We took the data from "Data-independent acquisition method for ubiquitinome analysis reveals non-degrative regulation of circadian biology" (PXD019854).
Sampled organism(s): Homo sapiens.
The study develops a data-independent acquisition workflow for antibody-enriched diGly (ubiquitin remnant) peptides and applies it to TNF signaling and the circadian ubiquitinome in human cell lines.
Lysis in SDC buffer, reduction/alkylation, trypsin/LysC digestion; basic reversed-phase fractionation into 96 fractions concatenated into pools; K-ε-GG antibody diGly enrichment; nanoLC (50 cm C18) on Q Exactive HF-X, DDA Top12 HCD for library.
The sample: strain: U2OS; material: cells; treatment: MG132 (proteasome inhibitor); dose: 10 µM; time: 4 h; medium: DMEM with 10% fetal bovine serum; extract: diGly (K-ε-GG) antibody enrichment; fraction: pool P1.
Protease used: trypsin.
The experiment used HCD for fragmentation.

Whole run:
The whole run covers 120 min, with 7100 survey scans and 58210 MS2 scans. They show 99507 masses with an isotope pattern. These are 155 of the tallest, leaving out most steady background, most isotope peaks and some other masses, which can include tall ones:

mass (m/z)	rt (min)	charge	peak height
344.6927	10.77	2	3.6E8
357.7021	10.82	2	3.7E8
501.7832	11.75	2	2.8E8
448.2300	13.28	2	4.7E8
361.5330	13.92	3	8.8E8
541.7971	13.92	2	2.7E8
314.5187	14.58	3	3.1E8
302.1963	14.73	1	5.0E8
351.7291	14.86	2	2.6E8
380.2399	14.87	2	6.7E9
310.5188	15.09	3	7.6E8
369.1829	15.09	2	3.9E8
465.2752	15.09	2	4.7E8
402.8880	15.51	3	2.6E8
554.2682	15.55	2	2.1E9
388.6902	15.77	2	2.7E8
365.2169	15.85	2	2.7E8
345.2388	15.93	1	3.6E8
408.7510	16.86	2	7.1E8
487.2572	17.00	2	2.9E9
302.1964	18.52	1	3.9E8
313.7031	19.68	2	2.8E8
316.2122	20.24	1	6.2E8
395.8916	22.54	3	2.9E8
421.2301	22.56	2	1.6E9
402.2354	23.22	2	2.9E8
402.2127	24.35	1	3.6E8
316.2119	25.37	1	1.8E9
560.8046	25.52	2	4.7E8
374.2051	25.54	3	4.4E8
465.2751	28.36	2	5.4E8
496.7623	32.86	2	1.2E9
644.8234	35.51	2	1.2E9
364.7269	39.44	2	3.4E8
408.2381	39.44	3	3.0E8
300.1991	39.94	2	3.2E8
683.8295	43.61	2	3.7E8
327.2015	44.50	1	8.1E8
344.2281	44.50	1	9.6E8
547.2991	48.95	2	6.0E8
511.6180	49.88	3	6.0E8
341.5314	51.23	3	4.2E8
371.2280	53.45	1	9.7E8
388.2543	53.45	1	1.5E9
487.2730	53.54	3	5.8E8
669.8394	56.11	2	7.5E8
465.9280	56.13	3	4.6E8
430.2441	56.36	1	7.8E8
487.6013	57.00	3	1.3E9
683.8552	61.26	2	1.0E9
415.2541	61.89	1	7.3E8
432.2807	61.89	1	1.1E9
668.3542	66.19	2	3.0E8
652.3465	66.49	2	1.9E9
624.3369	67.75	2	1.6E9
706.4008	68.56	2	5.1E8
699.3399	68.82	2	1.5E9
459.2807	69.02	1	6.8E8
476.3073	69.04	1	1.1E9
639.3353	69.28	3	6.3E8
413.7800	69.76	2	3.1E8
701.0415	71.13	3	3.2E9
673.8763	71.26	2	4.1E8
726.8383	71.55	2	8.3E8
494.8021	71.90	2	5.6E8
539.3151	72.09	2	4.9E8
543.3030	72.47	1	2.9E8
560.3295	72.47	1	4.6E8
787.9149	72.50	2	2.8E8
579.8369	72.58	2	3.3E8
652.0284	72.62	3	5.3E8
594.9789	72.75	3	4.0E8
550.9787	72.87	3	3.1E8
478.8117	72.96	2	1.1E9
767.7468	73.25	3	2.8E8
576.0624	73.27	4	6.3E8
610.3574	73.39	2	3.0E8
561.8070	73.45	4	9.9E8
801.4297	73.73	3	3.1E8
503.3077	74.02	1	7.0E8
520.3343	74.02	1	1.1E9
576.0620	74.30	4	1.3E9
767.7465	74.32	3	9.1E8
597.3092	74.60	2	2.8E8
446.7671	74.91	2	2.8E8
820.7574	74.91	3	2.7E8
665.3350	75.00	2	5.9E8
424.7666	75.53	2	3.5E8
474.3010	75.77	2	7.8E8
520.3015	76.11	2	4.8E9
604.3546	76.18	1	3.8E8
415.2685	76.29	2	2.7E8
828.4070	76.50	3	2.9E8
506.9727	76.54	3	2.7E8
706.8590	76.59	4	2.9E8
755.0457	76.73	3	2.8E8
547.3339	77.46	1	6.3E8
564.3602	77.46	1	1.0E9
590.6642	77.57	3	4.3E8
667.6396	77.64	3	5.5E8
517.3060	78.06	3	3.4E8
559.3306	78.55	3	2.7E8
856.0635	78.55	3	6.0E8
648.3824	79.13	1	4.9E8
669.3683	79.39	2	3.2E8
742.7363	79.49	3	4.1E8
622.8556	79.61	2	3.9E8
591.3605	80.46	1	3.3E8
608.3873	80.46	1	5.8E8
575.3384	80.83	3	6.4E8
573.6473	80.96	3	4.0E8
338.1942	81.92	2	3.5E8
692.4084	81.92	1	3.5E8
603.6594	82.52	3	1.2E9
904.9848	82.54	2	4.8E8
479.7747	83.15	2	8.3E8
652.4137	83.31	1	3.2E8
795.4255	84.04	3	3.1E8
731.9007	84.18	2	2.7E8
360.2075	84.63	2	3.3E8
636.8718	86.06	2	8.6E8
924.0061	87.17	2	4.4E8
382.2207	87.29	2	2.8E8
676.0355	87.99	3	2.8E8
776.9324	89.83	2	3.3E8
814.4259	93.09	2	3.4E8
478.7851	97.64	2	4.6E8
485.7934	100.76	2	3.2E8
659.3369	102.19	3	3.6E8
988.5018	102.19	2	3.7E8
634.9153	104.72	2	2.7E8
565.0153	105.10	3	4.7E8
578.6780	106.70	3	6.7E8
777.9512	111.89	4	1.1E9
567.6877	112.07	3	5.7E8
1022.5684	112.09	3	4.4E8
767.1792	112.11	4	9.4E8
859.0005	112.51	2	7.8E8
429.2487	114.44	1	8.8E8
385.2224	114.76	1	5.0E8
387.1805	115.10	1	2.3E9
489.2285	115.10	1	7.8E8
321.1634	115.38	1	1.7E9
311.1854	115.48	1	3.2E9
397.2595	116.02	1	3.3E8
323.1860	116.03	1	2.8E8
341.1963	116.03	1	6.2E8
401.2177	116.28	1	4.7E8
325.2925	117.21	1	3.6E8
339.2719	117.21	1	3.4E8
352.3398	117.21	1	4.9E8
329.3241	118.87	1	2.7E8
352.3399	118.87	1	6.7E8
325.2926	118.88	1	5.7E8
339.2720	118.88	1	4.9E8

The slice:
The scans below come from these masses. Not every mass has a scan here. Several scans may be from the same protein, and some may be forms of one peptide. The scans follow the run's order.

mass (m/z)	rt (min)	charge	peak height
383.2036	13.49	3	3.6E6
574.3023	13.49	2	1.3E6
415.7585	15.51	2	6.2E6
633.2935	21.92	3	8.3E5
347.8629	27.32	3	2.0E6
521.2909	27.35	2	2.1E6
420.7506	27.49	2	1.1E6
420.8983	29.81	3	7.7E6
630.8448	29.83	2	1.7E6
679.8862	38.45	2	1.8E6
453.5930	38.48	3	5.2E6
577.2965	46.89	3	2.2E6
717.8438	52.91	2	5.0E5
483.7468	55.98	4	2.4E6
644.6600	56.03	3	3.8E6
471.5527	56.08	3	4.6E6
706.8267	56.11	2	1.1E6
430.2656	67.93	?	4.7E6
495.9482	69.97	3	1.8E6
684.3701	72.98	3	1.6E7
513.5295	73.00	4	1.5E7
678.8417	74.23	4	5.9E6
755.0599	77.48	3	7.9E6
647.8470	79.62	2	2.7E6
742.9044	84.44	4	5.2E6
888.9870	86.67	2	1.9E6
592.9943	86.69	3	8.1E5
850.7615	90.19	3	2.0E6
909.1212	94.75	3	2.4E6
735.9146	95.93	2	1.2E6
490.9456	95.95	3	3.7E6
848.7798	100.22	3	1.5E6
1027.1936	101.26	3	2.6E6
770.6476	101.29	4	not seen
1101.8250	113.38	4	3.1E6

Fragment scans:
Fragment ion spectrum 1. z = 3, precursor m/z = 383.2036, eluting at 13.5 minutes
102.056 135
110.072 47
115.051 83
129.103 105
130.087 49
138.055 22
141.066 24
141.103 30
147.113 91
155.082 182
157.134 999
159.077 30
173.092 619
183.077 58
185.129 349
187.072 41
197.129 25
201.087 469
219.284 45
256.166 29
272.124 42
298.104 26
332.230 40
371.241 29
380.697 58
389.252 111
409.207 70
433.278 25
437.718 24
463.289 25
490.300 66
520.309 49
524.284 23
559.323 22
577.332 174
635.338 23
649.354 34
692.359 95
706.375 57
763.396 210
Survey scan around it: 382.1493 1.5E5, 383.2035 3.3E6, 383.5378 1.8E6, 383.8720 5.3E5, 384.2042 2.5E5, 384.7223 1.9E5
What it could be:
  ALAEADSTK[GG]K, probability 99%
Assignments: 102.056 is imm(E), 129.103 is y1-H2O, 130.087 is y1-NH3, 147.113 is y1, 157.134 is a2, 159.077 is int(AD-CO), 173.092 is int(AE-CO), 183.077 is int(AE-H2O), 185.129 is b2, 187.072 is int(AD), 201.087 is int(AE), 256.166 is b3, 272.124 is int(AEA), 371.241 is y2-H2O, 389.252 is y2, 437.718 is y7-H2O²⁺, 490.300 is y3, 559.323 is y4-H2O, 577.332 is y4, 692.359 is y5, 763.396 is y6

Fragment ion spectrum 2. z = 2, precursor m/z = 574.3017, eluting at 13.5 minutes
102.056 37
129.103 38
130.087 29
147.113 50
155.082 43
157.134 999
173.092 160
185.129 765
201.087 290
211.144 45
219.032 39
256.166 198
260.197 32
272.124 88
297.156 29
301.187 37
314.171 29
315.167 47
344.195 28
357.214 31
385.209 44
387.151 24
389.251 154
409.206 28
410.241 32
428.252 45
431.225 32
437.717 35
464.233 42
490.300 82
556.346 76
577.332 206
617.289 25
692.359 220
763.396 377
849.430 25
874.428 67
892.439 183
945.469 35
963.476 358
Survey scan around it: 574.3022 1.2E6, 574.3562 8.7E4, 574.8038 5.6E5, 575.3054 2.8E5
The same neutral mass as scan 1, in a different charge state and at about the same time. Recurring here: scan 1's b2, b3, y1, y2, y3, y4, y5 and y6.
What it could be:
  ALAEADSTK[GG]K, probability 99%
Assignments: 102.056 is imm(E), 129.103 is y1-H2O, 130.087 is y1-NH3, 147.113 is y1, 157.134 is a2, 173.092 is int(AE-CO), 185.129 is b2, 201.087 is int(AE), 256.166 is b3, 272.124 is int(AEA), 314.171 is int(LAE), 344.195 is int(TK[GG]), 357.214 is a4, 385.209 is b4, 387.151 is int(AEAD), 389.251 is y2, 431.225 is int(STK[GG]), 437.717 is y7-H2O²⁺, 490.300 is y3, 577.332 is y4, 692.359 is y5, 763.396 is y6, 874.428 is y7-H2O, 892.439 is y7, 945.469 is y8-H2O, 963.476 is y8

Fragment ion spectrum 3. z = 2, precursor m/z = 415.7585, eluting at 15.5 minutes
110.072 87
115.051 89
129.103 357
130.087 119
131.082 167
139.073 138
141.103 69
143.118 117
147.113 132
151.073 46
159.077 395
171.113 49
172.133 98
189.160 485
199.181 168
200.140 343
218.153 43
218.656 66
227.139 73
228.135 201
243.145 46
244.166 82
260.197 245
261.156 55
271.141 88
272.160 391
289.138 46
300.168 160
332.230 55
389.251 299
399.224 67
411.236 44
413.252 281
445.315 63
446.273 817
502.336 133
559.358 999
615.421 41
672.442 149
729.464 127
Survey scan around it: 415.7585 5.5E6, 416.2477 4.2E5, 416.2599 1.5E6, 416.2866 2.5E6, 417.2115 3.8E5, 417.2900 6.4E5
What it could be:
  TGIIGK[GG]K, probability 95%
Assignments: 129.103 is y1-H2O, 130.087 is y1-NH3, 131.082 is a2, 143.118 is int(GI-CO), 147.113 is y1, 159.077 is b2, 171.113 is int(GI), 244.166 is a3, 272.160 is b3, 300.168 is int(GK[GG]), 389.251 is y2, 413.252 is int(IGK[GG]), 446.273 is y3, 559.358 is y4, 672.442 is y5, 729.464 is y6

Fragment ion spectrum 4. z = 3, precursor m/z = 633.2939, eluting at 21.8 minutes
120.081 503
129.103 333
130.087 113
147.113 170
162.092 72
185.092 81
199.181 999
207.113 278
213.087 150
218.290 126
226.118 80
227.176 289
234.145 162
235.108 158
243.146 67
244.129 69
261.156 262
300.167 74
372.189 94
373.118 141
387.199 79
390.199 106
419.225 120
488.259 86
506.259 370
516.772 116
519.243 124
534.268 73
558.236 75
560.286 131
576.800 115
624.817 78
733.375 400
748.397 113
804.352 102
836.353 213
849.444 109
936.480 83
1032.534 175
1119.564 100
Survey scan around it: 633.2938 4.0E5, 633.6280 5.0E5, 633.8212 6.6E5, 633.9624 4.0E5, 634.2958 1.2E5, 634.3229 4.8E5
What it could be:
  IIPDC[Carbamidomethyl]SM[Oxidation]ESTK[GG]SGQSK, probability 99%
Assignments: 129.103 is y1-H2O, 130.087 is y1-NH3, 147.113 is y1, 199.181 is a2, 227.176 is b2, 234.145 is y2, 373.118 is int(PDC[Carbamidomethyl]), 387.199 is int(K[GG]SG), 419.225 is y4, 506.259 is y5, 748.397 is y6, 804.352 is y14-CH4SO²⁺, 836.353 is y14²⁺, 849.444 is y7, 936.480 is y8

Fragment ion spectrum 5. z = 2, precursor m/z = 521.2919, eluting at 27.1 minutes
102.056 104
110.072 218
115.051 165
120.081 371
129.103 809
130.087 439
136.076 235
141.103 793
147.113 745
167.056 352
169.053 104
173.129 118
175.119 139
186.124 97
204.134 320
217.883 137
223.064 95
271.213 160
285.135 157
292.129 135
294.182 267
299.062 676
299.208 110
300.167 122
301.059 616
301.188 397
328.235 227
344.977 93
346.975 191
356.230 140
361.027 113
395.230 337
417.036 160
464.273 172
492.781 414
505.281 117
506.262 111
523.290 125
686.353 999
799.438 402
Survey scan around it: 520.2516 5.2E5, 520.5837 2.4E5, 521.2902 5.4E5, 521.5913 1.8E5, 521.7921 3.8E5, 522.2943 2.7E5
What it could be:
  K[GG]LYQTFK, probability 99%
Assignments: 120.081 is imm(F), 129.103 is y1-H2O, 130.087 is y1-NH3, 136.076 is imm(Y), 147.113 is y1, 294.182 is y2, 328.235 is a2, 356.230 is b2, 395.230 is y3, 505.281 is y4-H2O, 506.262 is y4-NH3, 523.290 is y4, 686.353 is y5, 799.438 is y6

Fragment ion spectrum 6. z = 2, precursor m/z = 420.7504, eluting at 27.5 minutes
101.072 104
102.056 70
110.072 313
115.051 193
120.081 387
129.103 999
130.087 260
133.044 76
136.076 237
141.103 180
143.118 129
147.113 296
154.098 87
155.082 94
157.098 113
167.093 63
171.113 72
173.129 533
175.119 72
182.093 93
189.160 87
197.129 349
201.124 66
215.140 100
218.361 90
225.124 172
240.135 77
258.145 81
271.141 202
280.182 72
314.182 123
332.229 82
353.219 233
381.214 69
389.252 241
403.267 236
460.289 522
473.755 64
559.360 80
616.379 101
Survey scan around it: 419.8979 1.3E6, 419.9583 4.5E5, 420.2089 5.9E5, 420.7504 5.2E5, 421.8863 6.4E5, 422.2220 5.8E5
What it could be:
  [Gln->pyro-Glu]-QLGVAK[GG]K, probability 99%
Assignments: 101.072 is imm(Q), 129.103 is y1-H2O, 130.087 is y1-NH3, 147.113 is y1, 197.129 is a2, 225.124 is b2, 280.182 is y4²⁺, 353.219 is a4, 381.214 is b4, 389.252 is y2, 460.289 is y3, 559.360 is y4, 616.379 is y5

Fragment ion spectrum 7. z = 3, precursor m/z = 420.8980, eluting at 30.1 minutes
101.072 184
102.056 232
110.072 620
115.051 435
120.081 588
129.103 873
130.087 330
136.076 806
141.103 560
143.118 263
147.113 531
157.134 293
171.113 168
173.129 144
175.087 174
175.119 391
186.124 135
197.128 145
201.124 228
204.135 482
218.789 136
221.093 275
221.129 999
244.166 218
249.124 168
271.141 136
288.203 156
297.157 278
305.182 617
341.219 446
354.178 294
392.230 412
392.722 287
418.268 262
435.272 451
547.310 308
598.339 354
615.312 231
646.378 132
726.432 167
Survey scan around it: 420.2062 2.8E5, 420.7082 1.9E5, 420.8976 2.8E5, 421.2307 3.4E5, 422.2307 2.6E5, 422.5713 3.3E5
What it could be:
  TK[GG]DGVVEITGK, probability 99%
Assignments: 102.056 is imm(E), 129.103 is y1-H2O, 130.087 is y1-NH3, 147.113 is y1, 186.124 is y2-H2O, 201.124 is y4-NH3²⁺, 204.135 is y2, 305.182 is y3, 418.268 is y4, 547.310 is y5, 615.312 is b5, 646.378 is y6

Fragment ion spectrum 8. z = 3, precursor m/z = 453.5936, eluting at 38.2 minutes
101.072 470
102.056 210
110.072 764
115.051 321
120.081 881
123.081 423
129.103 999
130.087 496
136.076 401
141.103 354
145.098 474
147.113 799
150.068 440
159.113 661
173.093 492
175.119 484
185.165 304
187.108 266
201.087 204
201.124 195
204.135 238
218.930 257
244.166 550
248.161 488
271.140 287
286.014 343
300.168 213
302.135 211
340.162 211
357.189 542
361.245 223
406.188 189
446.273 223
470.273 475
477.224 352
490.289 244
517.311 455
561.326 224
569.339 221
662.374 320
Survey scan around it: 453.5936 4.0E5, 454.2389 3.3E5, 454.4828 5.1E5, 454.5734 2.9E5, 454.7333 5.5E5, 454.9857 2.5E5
What it could be:
  NK[GG]LVQTAELTK, probability 99%
Assignments: 101.072 is imm(Q), 102.056 is imm(E), 129.103 is y1-H2O, 130.087 is y1-NH3, 147.113 is y1, 248.161 is y2, 302.135 is int(TAE), 340.162 is b2-NH3, 357.189 is b2, 361.245 is y3, 470.273 is b3, 490.289 is y4, 561.326 is y5, 569.339 is b4, 662.374 is y6

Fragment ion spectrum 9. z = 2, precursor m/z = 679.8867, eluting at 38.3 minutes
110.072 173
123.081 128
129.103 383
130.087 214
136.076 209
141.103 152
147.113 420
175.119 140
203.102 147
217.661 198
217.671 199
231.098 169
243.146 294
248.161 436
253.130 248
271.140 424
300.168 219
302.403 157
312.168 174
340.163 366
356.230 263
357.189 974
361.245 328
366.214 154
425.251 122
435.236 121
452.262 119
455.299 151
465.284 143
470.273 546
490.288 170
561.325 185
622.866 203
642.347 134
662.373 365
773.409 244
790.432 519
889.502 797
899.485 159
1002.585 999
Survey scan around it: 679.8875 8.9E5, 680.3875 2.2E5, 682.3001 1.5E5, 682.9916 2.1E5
Same neutral mass as scan 8, in a different charge state and at about the same time. The peaks in common include scan 8's b2, b3, y1, y2, y3, y4, y5 and y6.
What it could be:
  NK[GG]LVQTAELTK, probability 99%
Assignments: 129.103 is y1-H2O, 130.087 is y1-NH3, 147.113 is y1, 248.161 is y2, 340.163 is b2-NH3, 356.230 is int(K[GG]L), 357.189 is b2, 361.245 is y3, 452.262 is b3-H2O, 455.299 is int(K[GG]LV), 470.273 is b3, 490.288 is y4, 561.325 is y5, 622.866 is y10²⁺, 662.373 is y6, 773.409 is y7-NH3, 790.432 is y7, 889.502 is y8, 1002.585 is y9

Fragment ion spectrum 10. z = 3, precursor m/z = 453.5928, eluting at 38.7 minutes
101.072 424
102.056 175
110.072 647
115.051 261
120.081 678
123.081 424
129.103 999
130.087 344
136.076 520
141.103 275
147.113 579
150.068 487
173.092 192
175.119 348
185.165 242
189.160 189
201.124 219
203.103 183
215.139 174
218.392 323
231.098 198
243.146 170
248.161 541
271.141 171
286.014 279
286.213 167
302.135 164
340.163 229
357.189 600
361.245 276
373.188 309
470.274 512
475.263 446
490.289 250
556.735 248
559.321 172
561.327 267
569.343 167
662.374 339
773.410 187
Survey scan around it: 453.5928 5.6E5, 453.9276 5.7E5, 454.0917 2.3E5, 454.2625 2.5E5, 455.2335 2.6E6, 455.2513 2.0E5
The same neutral mass as scan 9, in a different charge state and at about the same time. The peaks in common include scan 9's b2, b3, y1, y2, y3, y4, y5 and y6.
What it could be:
  NK[GG]LVQTAELTK, probability 99%
Assignments: 101.072 is imm(Q), 102.056 is imm(E), 129.103 is y1-H2O, 130.087 is y1-NH3, 147.113 is y1, 248.161 is y2, 302.135 is int(TAE), 340.163 is b2-NH3, 357.189 is b2, 361.245 is y3, 470.274 is b3, 490.289 is y4, 561.327 is y5, 569.343 is b4, 662.374 is y6, 773.410 is y7-NH3

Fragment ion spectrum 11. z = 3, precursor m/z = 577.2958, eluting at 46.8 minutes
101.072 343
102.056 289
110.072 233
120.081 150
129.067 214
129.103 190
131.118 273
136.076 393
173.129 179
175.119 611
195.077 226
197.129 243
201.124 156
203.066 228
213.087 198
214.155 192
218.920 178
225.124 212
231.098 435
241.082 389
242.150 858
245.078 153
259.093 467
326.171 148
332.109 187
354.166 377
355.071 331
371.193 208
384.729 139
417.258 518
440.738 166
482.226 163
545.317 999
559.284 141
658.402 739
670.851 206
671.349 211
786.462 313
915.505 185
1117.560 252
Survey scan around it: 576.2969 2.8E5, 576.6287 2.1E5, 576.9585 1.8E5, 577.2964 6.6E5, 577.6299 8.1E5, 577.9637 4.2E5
What it could be:
  EELQLSDEQLQK[GG]R, probability 99%
Assignments: 101.072 is imm(Q), 102.056 is a1, 173.129 is int(LS-CO), 175.119 is y1, 201.124 is int(LS), 203.066 is int(SD), 214.155 is int(LQ-CO), 231.098 is a2, 241.082 is b2-H2O, 242.150 is int(LQ), 245.078 is int(DE), 259.093 is b2, 332.109 is int(SDE), 354.166 is b3-H2O, 371.193 is int(ELQ), 417.258 is y2, 482.226 is b4-H2O, 545.317 is y3, 559.284 is y8²⁺, 658.402 is y4, 670.851 is y10-H2O²⁺, 671.349 is y10-NH3²⁺, 786.462 is y5, 915.505 is y6, 1117.560 is y8

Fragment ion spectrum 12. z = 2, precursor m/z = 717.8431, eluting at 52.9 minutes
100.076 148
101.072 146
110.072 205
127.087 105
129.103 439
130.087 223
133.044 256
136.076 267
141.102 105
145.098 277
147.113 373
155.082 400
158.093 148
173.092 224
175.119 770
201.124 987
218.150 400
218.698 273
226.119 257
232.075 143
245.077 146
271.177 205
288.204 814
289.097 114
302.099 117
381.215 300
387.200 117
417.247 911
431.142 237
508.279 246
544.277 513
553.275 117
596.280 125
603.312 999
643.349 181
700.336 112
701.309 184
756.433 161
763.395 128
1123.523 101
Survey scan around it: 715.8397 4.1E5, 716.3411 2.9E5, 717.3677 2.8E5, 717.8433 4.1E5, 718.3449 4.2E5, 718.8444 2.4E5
What it could be:
  ATAC[Carbamidomethyl]QM[Oxidation]LVYYAK, probability 99%
Assignments: 101.072 is imm(Q), 129.103 is y1-H2O, 130.087 is y1-NH3, 133.044 is imm(C(cam)), 136.076 is imm(Y), 145.098 is a2, 147.113 is y1, 155.082 is b2-H2O, 173.092 is b2, 201.124 is y2-NH3, 218.150 is y2, 226.119 is b3-H2O, 381.215 is y3, 544.277 is y4, 596.280 is y9²⁺, 643.349 is y5, 756.433 is y6

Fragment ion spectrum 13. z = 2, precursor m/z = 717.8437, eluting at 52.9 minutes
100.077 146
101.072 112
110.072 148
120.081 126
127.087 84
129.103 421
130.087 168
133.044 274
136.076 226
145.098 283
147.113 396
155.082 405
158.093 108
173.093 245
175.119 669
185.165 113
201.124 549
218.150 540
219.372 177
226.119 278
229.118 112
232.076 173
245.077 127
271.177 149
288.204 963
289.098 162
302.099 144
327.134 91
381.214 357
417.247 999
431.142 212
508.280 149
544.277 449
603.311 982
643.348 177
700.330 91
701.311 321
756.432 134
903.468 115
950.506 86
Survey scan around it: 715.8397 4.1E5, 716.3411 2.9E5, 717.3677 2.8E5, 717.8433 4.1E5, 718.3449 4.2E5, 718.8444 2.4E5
Same precursor as scan 12 and at about the same time. Shared peaks include scan 12's b2, y1, y2, y3, y4, y5 and y6.
What it could be:
  ATAC[Carbamidomethyl]QM[Oxidation]LVYYAK, probability 99%
Assignments: 101.072 is imm(Q), 129.103 is y1-H2O, 130.087 is y1-NH3, 133.044 is imm(C(cam)), 136.076 is imm(Y), 145.098 is a2, 147.113 is y1, 155.082 is b2-H2O, 173.093 is b2, 201.124 is y2-NH3, 218.150 is y2, 226.119 is b3-H2O, 381.214 is y3, 544.277 is y4, 643.348 is y5, 756.432 is y6, 903.468 is y7

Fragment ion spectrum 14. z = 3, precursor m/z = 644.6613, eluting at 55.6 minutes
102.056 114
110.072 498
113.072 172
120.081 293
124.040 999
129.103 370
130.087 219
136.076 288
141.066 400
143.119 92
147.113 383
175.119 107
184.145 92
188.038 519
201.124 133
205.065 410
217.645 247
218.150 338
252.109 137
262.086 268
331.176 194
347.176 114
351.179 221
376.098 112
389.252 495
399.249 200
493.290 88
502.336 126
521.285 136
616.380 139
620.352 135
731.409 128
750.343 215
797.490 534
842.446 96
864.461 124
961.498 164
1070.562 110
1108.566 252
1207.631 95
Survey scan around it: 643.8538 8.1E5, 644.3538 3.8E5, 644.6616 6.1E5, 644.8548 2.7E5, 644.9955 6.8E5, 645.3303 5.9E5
What it could be:
  GM[Oxidation]GLVNHVFTEDNLK[GG]K, probability 99%
Assignments: 102.056 is imm(E), 110.072 is imm(H), 120.081 is imm(F), 129.103 is y1-H2O, 130.087 is y1-NH3, 141.066 is b2-CH4SO, 147.113 is y1, 205.065 is b2, 262.086 is b3, 351.179 is int(VNH), 389.252 is y2, 502.336 is y3, 616.380 is y4, 731.409 is y5, 842.446 is y6-H2O, 864.461 is y14²⁺, 961.498 is y7, 1108.566 is y8, 1207.631 is y9

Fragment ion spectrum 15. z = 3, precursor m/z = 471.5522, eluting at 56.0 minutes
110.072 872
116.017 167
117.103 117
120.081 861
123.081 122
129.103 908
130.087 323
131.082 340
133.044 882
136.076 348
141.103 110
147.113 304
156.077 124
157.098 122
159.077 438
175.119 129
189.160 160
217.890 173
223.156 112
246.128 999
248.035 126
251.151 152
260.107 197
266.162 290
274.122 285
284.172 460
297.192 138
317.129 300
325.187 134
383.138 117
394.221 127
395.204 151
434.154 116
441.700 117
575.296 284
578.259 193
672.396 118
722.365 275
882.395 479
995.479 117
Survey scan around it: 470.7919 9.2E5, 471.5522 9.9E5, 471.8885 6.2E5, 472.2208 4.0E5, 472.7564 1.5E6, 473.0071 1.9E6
What it could be:
  TGVC[Carbamidomethyl]IC[Carbamidomethyl]FYQHK, probability 99%
Assignments: 110.072 is imm(H), 120.081 is imm(F), 129.103 is y1-H2O, 130.087 is y1-NH3, 131.082 is a2, 133.044 is imm(C(cam)), 136.076 is imm(Y), 147.113 is y1, 157.098 is int(GV), 159.077 is b2, 246.128 is int(C[Carbamidomethyl]I-CO), 260.107 is int(VC[Carbamidomethyl]), 266.162 is y2-H2O, 274.122 is int(C[Carbamidomethyl]I), 284.172 is y2, 317.129 is int(GVC[Carbamidomethyl]), 394.221 is y3-H2O, 395.204 is y3-NH3, 434.154 is int(C[Carbamidomethyl]IC[Carbamidomethyl]), 441.700 is y6²⁺, 575.296 is y4, 578.259 is y8²⁺, 722.365 is y5, 882.395 is y6, 995.479 is y7

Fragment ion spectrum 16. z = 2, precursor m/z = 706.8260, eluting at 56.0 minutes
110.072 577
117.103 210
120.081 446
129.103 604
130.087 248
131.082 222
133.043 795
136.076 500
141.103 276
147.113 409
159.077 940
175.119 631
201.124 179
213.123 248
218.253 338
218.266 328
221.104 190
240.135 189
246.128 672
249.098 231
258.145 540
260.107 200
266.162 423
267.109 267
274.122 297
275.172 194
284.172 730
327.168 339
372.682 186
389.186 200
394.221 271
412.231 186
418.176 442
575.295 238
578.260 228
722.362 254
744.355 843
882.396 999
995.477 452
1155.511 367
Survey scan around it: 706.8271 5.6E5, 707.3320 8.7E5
The same neutral mass as scan 15, at another charge and at about the same time. Shared peaks include scan 15's b2, y1, y2, y4, y5, y6, y7 and y8²⁺.
What it could be:
  TGVC[Carbamidomethyl]IC[Carbamidomethyl]FYQHK, probability 99%
Assignments: 110.072 is imm(H), 120.081 is imm(F), 129.103 is y1-H2O, 130.087 is y1-NH3, 131.082 is a2, 133.043 is imm(C(cam)), 136.076 is imm(Y), 147.113 is y1, 159.077 is b2, 240.135 is b3-H2O, 246.128 is int(C[Carbamidomethyl]I-CO), 258.145 is b3, 260.107 is int(VC[Carbamidomethyl]), 266.162 is y2-H2O, 274.122 is int(C[Carbamidomethyl]I), 284.172 is y2, 394.221 is y3-H2O, 412.231 is y3, 418.176 is b4, 575.295 is y4, 578.260 is y8²⁺, 722.362 is y5, 882.396 is y6, 995.477 is y7, 1155.511 is y8

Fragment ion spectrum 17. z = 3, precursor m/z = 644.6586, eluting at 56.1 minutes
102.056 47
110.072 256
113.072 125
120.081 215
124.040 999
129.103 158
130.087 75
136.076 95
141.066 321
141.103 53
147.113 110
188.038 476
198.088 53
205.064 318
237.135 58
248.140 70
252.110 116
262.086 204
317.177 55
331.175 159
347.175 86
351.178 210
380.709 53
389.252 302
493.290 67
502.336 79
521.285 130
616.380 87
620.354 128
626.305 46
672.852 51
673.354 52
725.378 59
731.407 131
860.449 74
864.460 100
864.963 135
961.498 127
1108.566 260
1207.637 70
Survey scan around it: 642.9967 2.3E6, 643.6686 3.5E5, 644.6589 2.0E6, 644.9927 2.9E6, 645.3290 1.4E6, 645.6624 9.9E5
Same precursor as scan 14. Shared peaks include that scan's y2, y3, y4, y5, y7, y8, y9 and y14²⁺.
What it could be:
  GM[Oxidation]GLVNHVFTEDNLK[GG]K, probability 99%
Assignments: 102.056 is imm(E), 110.072 is imm(H), 120.081 is imm(F), 129.103 is y1-H2O, 130.087 is y1-NH3, 141.066 is b2-CH4SO, 147.113 is y1, 198.088 is b3-CH4SO, 205.064 is b2, 262.086 is b3, 351.178 is int(VNH), 389.252 is y2, 502.336 is y3, 616.380 is y4, 672.852 is y10²⁺, 673.354 is y10²⁺ isotope, 731.407 is y5, 860.449 is y6, 864.460 is y14²⁺, 864.963 is y14²⁺ isotope, 961.498 is y7, 1108.566 is y8, 1207.637 is y9

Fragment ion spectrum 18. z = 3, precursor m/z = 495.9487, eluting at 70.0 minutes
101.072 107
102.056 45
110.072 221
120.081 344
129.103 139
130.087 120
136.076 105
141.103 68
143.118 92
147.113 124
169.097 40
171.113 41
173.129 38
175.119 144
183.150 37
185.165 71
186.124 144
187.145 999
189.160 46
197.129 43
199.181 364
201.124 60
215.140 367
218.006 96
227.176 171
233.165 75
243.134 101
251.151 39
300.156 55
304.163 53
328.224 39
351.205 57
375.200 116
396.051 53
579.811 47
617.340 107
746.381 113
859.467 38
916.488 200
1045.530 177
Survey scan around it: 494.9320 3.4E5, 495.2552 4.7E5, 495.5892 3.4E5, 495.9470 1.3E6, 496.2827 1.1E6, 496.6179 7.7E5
What it could be:
  TLILEGLEK[GG]AER, probability 99%
Assignments: 102.056 is imm(E), 143.118 is int(GL-CO), 171.113 is int(GL), 175.119 is y1, 187.145 is a2, 197.129 is b2-H2O, 199.181 is int(LI-CO), 215.140 is b2, 227.176 is int(LI), 243.134 is int(LE), 300.156 is int(LEG), 304.163 is y2, 328.224 is b3, 375.200 is y3, 579.811 is y9²⁺, 617.340 is y4, 746.381 is y5, 859.467 is y6, 916.488 is y7, 1045.530 is y8

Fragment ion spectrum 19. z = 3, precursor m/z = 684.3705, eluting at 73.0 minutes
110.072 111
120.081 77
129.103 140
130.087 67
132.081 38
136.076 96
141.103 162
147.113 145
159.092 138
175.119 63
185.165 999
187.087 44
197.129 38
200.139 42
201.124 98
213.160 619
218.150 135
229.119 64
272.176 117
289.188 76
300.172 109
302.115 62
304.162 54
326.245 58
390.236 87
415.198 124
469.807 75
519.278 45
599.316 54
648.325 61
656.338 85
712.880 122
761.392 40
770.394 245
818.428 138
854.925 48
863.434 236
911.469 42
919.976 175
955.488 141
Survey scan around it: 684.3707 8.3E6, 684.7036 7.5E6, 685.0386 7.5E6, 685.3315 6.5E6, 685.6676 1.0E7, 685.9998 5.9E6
What it could be:
  LVLWDINK[GG]HGLEETAAK, probability 99%
Assignments: 110.072 is imm(H), 129.103 is y1-H2O, 130.087 is y1-NH3, 147.113 is y1, 159.092 is imm(W), 185.165 is a2, 200.139 is y2-H2O, 201.124 is y2-NH3, 213.160 is b2, 218.150 is y2, 229.119 is int(DI), 272.176 is int(LW-CO), 289.188 is y3, 300.172 is int(LW), 302.115 is int(WD), 326.245 is b3, 390.236 is y4, 415.198 is int(LWD), 519.278 is y5, 599.316 is y10²⁺, 648.325 is y6, 656.338 is y11²⁺, 712.880 is y12²⁺, 770.394 is y13²⁺, 818.428 is y8, 854.925 is y14-NH3²⁺, 863.434 is y14²⁺, 911.469 is y15-NH3²⁺, 919.976 is y15²⁺, 955.488 is y9

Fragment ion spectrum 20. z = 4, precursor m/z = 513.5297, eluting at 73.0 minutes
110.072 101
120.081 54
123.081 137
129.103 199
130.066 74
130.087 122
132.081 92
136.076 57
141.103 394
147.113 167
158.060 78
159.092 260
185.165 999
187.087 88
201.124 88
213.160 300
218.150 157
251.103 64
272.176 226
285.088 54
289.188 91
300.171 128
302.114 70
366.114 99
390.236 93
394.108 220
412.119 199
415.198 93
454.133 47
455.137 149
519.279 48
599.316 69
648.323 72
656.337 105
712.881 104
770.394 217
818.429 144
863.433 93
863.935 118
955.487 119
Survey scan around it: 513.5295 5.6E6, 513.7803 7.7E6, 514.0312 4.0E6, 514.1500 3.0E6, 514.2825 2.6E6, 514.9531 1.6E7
The same neutral mass as scan 19, in a different charge state and at about the same time. Recurring here: scan 19's y6, y8, y9, y10²⁺, y11²⁺, y12²⁺, y13²⁺ and y14²⁺.
What it could be:
  LVLWDINK[GG]HGLEETAAK, probability 99%
Assignments: 110.072 is imm(H), 129.103 is y1-H2O, 130.087 is y1-NH3, 147.113 is y1, 159.092 is imm(W), 185.165 is a2, 201.124 is y2-NH3, 213.160 is b2, 218.150 is y2, 272.176 is int(LW-CO), 289.188 is y3, 300.171 is int(LW), 302.114 is int(WD), 390.236 is y4, 415.198 is int(LWD), 519.279 is y5, 599.316 is y10²⁺, 648.323 is y6, 656.337 is y11²⁺, 712.881 is y12²⁺, 770.394 is y13²⁺, 818.429 is y8, 863.433 is y14²⁺, 863.935 is y14²⁺ isotope, 955.487 is y9

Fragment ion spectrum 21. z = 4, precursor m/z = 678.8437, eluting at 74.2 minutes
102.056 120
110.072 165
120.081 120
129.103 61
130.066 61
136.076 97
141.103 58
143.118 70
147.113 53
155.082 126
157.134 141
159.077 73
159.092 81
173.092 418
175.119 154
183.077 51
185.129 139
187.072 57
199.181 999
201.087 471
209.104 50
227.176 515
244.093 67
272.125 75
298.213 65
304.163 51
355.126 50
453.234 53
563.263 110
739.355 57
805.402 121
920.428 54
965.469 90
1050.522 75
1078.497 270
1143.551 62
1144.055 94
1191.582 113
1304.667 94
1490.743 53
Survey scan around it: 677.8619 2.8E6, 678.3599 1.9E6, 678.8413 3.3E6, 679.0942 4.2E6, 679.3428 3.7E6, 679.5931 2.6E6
What it could be:
  ILAEADGLSTNHWLIGTDK[GG]C[Carbamidomethyl]VER, probability 99%
Assignments: 102.056 is imm(E), 110.072 is imm(H), 157.134 is int(LA-CO), 159.077 is int(GT), 159.092 is imm(W), 173.092 is int(AE-CO), 175.119 is y1, 183.077 is int(AE-H2O), 185.129 is int(LA), 187.072 is int(AD), 199.181 is a2, 201.087 is int(AE), 227.176 is b2, 244.093 is int(ADG), 272.125 is int(AEA), 298.213 is b3, 304.163 is y2, 563.263 is y4, 805.402 is y5, 920.428 is y6, 965.469 is y15²⁺, 1050.522 is y17²⁺, 1078.497 is y8, 1143.551 is y19²⁺, 1144.055 is y19²⁺ isotope, 1191.582 is y9, 1304.667 is y10, 1490.743 is y11

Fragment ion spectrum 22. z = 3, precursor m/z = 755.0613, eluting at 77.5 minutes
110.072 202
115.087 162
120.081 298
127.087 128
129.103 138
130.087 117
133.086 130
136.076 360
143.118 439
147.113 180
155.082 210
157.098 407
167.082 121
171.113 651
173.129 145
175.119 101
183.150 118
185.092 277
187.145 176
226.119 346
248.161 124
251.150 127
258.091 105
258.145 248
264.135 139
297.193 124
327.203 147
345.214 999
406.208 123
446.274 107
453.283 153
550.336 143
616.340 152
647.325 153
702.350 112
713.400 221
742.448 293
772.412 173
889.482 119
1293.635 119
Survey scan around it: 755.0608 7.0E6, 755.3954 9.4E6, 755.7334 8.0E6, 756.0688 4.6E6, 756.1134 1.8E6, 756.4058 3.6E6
What it could be:
  VASPPIK[GG]YPC[Carbamidomethyl]FM[Oxidation]GINIPTK, probability 90%
Assignments: 120.081 is imm(F), 129.103 is y1-H2O, 130.087 is y1-NH3, 136.076 is imm(Y), 143.118 is a2, 147.113 is y1, 157.098 is int(SP-CO), 167.082 is int(SP-H2O), 171.113 is b2, 185.092 is int(SP), 248.161 is y2, 258.091 is int(PC[Carbamidomethyl]), 258.145 is b3, 327.203 is y3-H2O, 345.214 is y3, 406.208 is int(K[GG]Y), 453.283 is int(PIK[GG]), 550.336 is int(PPIK[GG]), 647.325 is y11²⁺, 713.400 is int(PPIK[GG]Y), 742.448 is y7, 889.482 is y8, 1293.635 is y11

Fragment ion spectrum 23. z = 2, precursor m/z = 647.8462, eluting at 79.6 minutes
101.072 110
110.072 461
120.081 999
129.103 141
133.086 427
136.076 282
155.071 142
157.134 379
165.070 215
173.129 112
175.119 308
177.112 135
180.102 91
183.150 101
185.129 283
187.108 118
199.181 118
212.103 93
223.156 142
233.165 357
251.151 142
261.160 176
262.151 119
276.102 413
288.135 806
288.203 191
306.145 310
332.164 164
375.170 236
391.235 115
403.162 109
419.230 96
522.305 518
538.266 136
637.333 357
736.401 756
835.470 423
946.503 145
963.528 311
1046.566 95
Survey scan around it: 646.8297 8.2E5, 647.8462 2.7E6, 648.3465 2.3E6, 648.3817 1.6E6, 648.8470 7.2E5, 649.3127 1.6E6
What it could be:
  ALM[Oxidation]QVVDFLSR, probability 99%
Assignments: 101.072 is imm(Q), 120.081 is imm(F), 157.134 is a2, 175.119 is y1, 185.129 is b2, 233.165 is int(FL-CO), 261.160 is int(FL), 262.151 is y2, 276.102 is int(M[Oxidation]Q), 332.164 is b3, 375.170 is int(M[Oxidation]QV), 522.305 is y4, 637.333 is y5, 736.401 is y6, 835.470 is y7, 946.503 is y8-NH3, 963.528 is y8, 1046.566 is y9-CH4SO

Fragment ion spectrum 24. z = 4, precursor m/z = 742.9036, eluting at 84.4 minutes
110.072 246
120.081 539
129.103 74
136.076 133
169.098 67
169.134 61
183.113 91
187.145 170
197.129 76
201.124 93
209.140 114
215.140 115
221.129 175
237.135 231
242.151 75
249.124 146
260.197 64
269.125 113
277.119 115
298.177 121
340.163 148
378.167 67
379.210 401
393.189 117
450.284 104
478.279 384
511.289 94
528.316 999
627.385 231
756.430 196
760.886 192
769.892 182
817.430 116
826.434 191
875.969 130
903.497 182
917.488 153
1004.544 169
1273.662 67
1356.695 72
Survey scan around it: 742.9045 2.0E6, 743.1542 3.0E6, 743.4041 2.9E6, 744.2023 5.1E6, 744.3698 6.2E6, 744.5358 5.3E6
What it could be: unknown

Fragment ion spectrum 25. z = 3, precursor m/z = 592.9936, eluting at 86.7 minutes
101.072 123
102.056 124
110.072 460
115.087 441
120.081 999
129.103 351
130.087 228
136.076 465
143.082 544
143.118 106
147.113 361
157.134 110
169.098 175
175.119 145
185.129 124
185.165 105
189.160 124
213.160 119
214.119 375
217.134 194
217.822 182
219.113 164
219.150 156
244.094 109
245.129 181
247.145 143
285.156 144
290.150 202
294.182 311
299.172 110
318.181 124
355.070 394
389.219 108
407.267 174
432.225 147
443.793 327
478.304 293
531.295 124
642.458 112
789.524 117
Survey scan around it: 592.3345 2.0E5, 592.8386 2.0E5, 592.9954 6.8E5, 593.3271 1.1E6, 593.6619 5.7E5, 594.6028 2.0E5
What it could be:
  AAAAFVLANENNIALFK, probability 99%
Assignments: 102.056 is imm(E), 115.087 is a2, 120.081 is imm(F), 129.103 is y1-H2O, 130.087 is y1-NH3, 143.082 is b2, 147.113 is y1, 157.134 is int(LA-CO), 185.129 is int(LA), 185.165 is int(VL-CO), 213.160 is int(VL), 214.119 is b3, 219.113 is int(AF), 219.150 is int(FV-CO), 244.094 is int(NE), 247.145 is int(FV), 285.156 is b4, 290.150 is int(AAF), 294.182 is y2, 299.172 is int(LAN), 318.181 is int(AFV), 389.219 is int(AAFV), 407.267 is y3, 432.225 is b5, 478.304 is y4, 531.295 is b6

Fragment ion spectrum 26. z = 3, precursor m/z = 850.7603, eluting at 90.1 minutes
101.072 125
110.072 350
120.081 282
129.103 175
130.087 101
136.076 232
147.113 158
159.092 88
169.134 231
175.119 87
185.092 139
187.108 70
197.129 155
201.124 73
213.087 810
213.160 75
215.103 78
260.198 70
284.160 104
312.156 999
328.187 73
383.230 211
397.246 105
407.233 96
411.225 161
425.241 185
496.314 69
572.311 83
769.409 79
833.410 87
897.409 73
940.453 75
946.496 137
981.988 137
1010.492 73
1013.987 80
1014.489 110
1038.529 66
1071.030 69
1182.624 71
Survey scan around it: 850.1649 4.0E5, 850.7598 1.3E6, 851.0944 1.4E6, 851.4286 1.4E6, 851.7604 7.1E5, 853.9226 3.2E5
What it could be:
  VPDVLFYDNIQHVIVM[Oxidation]EDM[Oxidation]LK, probability 99%
Assignments: 101.072 is imm(Q), 110.072 is imm(H), 120.081 is imm(F), 129.103 is y1-H2O, 130.087 is y1-NH3, 136.076 is imm(Y), 147.113 is y1, 169.134 is a2, 185.092 is int(PD-CO), 187.108 is int(DV-CO), 197.129 is b2, 213.087 is int(PD), 213.160 is int(VL), 215.103 is int(DV), 260.198 is y2, 284.160 is a3, 312.156 is b3, 328.187 is int(DVL), 383.230 is a4, 407.233 is y3, 411.225 is b4, 425.241 is int(PDVL), 572.311 is int(PDVLF), 833.410 is y7-CH4SO, 897.409 is y7, 940.453 is y15²⁺, 946.496 is y8-CH4SO, 981.988 is y16-CH4SO²⁺, 1010.492 is y8, 1013.987 is y16²⁺, 1014.489 is y16²⁺ isotope, 1182.624 is y10-CH4SO

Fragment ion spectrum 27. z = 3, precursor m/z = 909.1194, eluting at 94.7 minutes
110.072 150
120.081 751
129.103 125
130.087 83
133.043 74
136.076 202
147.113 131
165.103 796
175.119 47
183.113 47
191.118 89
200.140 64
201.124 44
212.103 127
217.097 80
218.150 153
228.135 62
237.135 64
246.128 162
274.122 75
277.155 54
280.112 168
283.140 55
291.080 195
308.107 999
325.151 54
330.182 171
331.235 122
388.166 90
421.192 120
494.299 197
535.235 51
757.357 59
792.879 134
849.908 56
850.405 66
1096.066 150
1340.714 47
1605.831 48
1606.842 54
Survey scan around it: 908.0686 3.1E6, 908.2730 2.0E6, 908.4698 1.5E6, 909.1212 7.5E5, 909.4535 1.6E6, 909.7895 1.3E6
What it could be:
  FC[Carbamidomethyl]INPNAGFVHQLQEYEAIYLAK, probability 90%
Assignments: 110.072 is imm(H), 120.081 is imm(F), 129.103 is y1-H2O, 130.087 is y1-NH3, 133.043 is imm(C(cam)), 136.076 is imm(Y), 147.113 is y1, 200.140 is y2-H2O, 201.124 is y2-NH3, 212.103 is int(NP), 218.150 is y2, 228.135 is int(IN), 237.135 is int(VH), 246.128 is int(C[Carbamidomethyl]I-CO), 274.122 is int(C[Carbamidomethyl]I), 277.155 is int(IY), 280.112 is a2, 283.140 is int(PNA), 308.107 is b2, 331.235 is y3, 388.166 is int(C[Carbamidomethyl]IN), 421.192 is b3, 494.299 is y4, 535.235 is b4, 1096.066 is y19²⁺, 1340.714 is y11, 1605.831 is y13, 1606.842 is y13 isotope

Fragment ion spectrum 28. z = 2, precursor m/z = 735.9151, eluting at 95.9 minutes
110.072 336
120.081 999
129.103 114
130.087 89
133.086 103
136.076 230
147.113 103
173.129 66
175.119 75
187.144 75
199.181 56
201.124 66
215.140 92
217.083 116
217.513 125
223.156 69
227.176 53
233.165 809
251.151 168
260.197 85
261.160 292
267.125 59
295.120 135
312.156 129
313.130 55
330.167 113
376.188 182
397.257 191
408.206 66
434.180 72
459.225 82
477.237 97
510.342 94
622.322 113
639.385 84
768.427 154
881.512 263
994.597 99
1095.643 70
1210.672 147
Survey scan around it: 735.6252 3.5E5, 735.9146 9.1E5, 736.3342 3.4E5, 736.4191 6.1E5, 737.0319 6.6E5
What it could be:
  FLDTLLEELHLK, probability 99%
Assignments: 110.072 is imm(H), 120.081 is imm(F), 129.103 is y1-H2O, 130.087 is y1-NH3, 147.113 is y1, 187.144 is int(TL-CO), 199.181 is int(LL-CO), 215.140 is int(TL), 217.083 is int(DT), 223.156 is int(LH-CO), 227.176 is int(LL), 233.165 is a2, 251.151 is int(LH), 260.197 is y2, 261.160 is b2, 312.156 is int(LDT-H2O), 330.167 is int(LDT), 376.188 is b3, 397.257 is y3, 459.225 is b4-H2O, 477.237 is b4, 510.342 is y4, 639.385 is y5, 768.427 is y6, 881.512 is y7, 994.597 is y8, 1095.643 is y9, 1210.672 is y10

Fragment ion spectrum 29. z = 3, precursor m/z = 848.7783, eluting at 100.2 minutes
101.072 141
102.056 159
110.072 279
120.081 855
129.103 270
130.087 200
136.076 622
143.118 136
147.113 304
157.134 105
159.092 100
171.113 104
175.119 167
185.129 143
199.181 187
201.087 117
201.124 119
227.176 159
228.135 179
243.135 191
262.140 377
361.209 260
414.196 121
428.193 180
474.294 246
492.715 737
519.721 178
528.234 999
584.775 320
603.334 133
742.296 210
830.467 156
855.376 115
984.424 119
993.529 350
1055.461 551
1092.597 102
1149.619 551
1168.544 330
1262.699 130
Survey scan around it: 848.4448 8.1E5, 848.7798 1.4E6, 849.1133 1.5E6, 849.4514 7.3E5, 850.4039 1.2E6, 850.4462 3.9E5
What it could be:
  NVHSSGC[Carbamidomethyl]IEALLLGVYNLEIVDK picked at isotope +1, probability 99%
Assignments: 102.056 is imm(E), 110.072 is imm(H), 129.103 is y1-H2O, 130.087 is y1-NH3, 136.076 is imm(Y), 143.118 is int(LG-CO), 147.113 is y1, 157.134 is int(AL-CO), 171.113 is int(LG), 185.129 is int(AL), 199.181 is int(LL-CO), 201.087 is int(EA), 227.176 is int(LL), 228.135 is int(NL), 243.135 is int(IE), 262.140 is y2, 361.209 is y3, 428.193 is b8²⁺, 474.294 is y4, 492.715 is b9²⁺, 519.721 is b10-NH3²⁺, 528.234 is b10²⁺, 584.775 is b11²⁺, 603.334 is y5, 742.296 is b7, 830.467 is y7, 855.376 is b8, 984.424 is b9, 993.529 is y8, 1055.461 is b10, 1092.597 is y9, 1149.619 is y10, 1168.544 is b11, 1262.699 is y11

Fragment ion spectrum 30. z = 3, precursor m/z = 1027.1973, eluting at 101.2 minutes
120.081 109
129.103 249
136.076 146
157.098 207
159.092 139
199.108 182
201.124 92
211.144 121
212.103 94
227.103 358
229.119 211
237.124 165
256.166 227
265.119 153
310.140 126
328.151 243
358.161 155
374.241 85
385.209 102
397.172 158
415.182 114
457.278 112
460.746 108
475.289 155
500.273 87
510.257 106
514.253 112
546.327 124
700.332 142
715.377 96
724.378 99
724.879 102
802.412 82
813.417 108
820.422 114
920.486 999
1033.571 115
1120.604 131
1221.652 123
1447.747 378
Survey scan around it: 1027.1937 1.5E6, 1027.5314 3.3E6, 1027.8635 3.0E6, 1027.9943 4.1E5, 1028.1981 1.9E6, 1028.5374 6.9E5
What it could be:
  GVVEEWLSEFK[GG]TLPETSLPNYATNLK, probability 99%
Assignments: 120.081 is imm(F), 129.103 is a2, 136.076 is imm(Y), 157.098 is b2, 159.092 is imm(W), 199.108 is int(PE-CO), 201.124 is int(LS), 211.144 is int(LP), 212.103 is int(PN), 227.103 is int(PE), 229.119 is int(VE), 256.166 is b3, 310.140 is int(PET-H2O), 328.151 is int(PET), 358.161 is int(VEE), 374.241 is y3, 385.209 is b4, 415.182 is int(PETS), 457.278 is y4-H2O, 460.746 is y8²⁺, 475.289 is y4, 514.253 is b5, 546.327 is y5, 700.332 is b6, 715.377 is y13-H2O²⁺, 724.378 is y13²⁺, 724.879 is y13²⁺ isotope, 813.417 is b7, 920.486 is y8, 1033.571 is y9, 1120.604 is y10, 1221.652 is y11, 1447.747 is y13

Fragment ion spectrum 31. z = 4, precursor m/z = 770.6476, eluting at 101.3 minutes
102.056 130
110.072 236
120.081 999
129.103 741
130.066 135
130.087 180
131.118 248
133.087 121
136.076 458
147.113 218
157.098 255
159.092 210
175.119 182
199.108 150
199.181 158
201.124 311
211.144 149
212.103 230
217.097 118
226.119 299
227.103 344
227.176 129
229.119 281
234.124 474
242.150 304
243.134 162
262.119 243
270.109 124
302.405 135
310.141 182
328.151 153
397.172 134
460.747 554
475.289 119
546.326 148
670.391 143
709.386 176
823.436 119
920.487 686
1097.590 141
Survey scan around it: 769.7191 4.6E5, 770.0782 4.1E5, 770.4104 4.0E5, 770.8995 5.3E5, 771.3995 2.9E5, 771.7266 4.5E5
Same neutral mass as scan 30, in a different charge state and at about the same time. Shared peaks include scan 30's b2, y4, y5, y8 and y8²⁺.
What it could be:
  GVVEEWLSEFK[GG]TLPETSLPNYATNLK, probability 90%
Assignments: 102.056 is imm(E), 120.081 is imm(F), 129.103 is a2, 130.087 is y1-NH3, 136.076 is imm(Y), 147.113 is y1, 157.098 is b2, 159.092 is imm(W), 199.108 is int(PE-CO), 201.124 is int(LS), 211.144 is int(LP), 212.103 is int(PN), 227.103 is int(PE), 229.119 is int(VE), 310.141 is int(PET-H2O), 328.151 is int(PET), 460.747 is y8²⁺, 475.289 is y4, 546.326 is y5, 709.386 is y6, 823.436 is y7, 920.487 is y8

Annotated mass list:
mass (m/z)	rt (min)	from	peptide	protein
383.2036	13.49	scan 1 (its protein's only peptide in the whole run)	ALAEADSTK[GG]K	ZBTB3 (rests on one peptide)
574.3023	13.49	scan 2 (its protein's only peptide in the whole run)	ALAEADSTK[GG]K	ZBTB3 (rests on one peptide)
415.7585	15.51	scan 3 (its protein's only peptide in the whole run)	TGIIGK[GG]K	SGSH (rests on one peptide)
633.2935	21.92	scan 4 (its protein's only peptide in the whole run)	IIPDC[Carbamidomethyl]SM[Oxidation]ESTK[GG]SGQSK	USF1 (rests on one peptide)
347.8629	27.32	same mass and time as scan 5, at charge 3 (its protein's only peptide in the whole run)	K[GG]LYQTFK	OFD1 (rests on one peptide)
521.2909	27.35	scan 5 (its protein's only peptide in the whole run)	K[GG]LYQTFK	OFD1 (rests on one peptide)
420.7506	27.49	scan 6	[Gln->pyro-Glu]-QLGVAK[GG]K	PPAT
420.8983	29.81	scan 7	TK[GG]DGVVEITGK	HSPB1
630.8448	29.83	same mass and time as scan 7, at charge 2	TK[GG]DGVVEITGK	HSPB1
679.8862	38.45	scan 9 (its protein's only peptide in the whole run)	NK[GG]LVQTAELTK	GMFB (rests on one peptide)
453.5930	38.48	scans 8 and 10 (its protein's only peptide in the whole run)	NK[GG]LVQTAELTK	GMFB (rests on one peptide)
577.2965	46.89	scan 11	EELQLSDEQLQK[GG]R	VWA8
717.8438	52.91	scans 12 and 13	ATAC[Carbamidomethyl]QM[Oxidation]LVYYAK	RANBP6
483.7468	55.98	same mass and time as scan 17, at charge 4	GM[Oxidation]GLVNHVFTEDNLK[GG]K	PPAT
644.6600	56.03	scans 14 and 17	GM[Oxidation]GLVNHVFTEDNLK[GG]K	PPAT
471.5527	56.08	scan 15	TGVC[Carbamidomethyl]IC[Carbamidomethyl]FYQHK	DDX21
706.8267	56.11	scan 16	TGVC[Carbamidomethyl]IC[Carbamidomethyl]FYQHK	DDX21
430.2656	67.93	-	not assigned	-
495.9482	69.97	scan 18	TLILEGLEK[GG]AER	VWA8
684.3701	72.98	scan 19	LVLWDINK[GG]HGLEETAAK	HSD17B11
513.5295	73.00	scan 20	LVLWDINK[GG]HGLEETAAK	HSD17B11
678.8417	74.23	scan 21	ILAEADGLSTNHWLIGTDK[GG]C[Carbamidomethyl]VER	NAGK
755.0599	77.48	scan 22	VASPPIK[GG]YPC[Carbamidomethyl]FM[Oxidation]GINIPTK	PPAT
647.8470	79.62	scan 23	ALM[Oxidation]QVVDFLSR	NIF3L1
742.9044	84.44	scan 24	not assigned	-
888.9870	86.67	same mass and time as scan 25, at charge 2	AAAAFVLANENNIALFK	RANBP6
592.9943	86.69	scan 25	AAAAFVLANENNIALFK	RANBP6
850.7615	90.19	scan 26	VPDVLFYDNIQHVIVM[Oxidation]EDM[Oxidation]LK	VWA8
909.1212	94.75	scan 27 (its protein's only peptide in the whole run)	FC[Carbamidomethyl]INPNAGFVHQLQEYEAIYLAK	STYX (rests on one peptide)
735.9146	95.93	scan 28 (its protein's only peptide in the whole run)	FLDTLLEELHLK	RPAP2 (rests on one peptide)
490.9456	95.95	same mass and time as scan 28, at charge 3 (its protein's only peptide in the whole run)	FLDTLLEELHLK	RPAP2 (rests on one peptide)
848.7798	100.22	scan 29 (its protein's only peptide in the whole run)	NVHSSGC[Carbamidomethyl]IEALLLGVYNLEIVDK picked at isotope +1	HYCC1 (rests on one peptide)
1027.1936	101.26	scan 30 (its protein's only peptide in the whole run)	GVVEEWLSEFK[GG]TLPETSLPNYATNLK	HYCC1 (rests on one peptide)
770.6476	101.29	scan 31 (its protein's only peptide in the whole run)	GVVEEWLSEFK[GG]TLPETSLPNYATNLK	HYCC1 (rests on one peptide)
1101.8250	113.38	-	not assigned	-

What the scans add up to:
- Scans 6, 14, 17 and 22: 3 peptides of Amidophosphoribosyltransferase (PPAT, Q06203). These scans cover residues 66-81, 366-372 and 417-435 of its 517 residues.
- Scans 11, 18 and 26: 3 peptides of von Willebrand factor A domain-containing protein 8 (VWA8, A3KMH1). These scans cover residues 172-183, 555-567 and 749-769 of its 1905 residues.
- Scans 12, 13 and 25: 2 peptides of Ran-binding protein 6 (RANBP6, O60518). These scans cover residues 204-220 and 687-698 of its 1105 residues.
- Scans 29, 30 and 31: 2 peptides of Hyccin (HYCC1, Q9BYI3). These scans cover residues 7-32 and 94-116 of its 521 residues.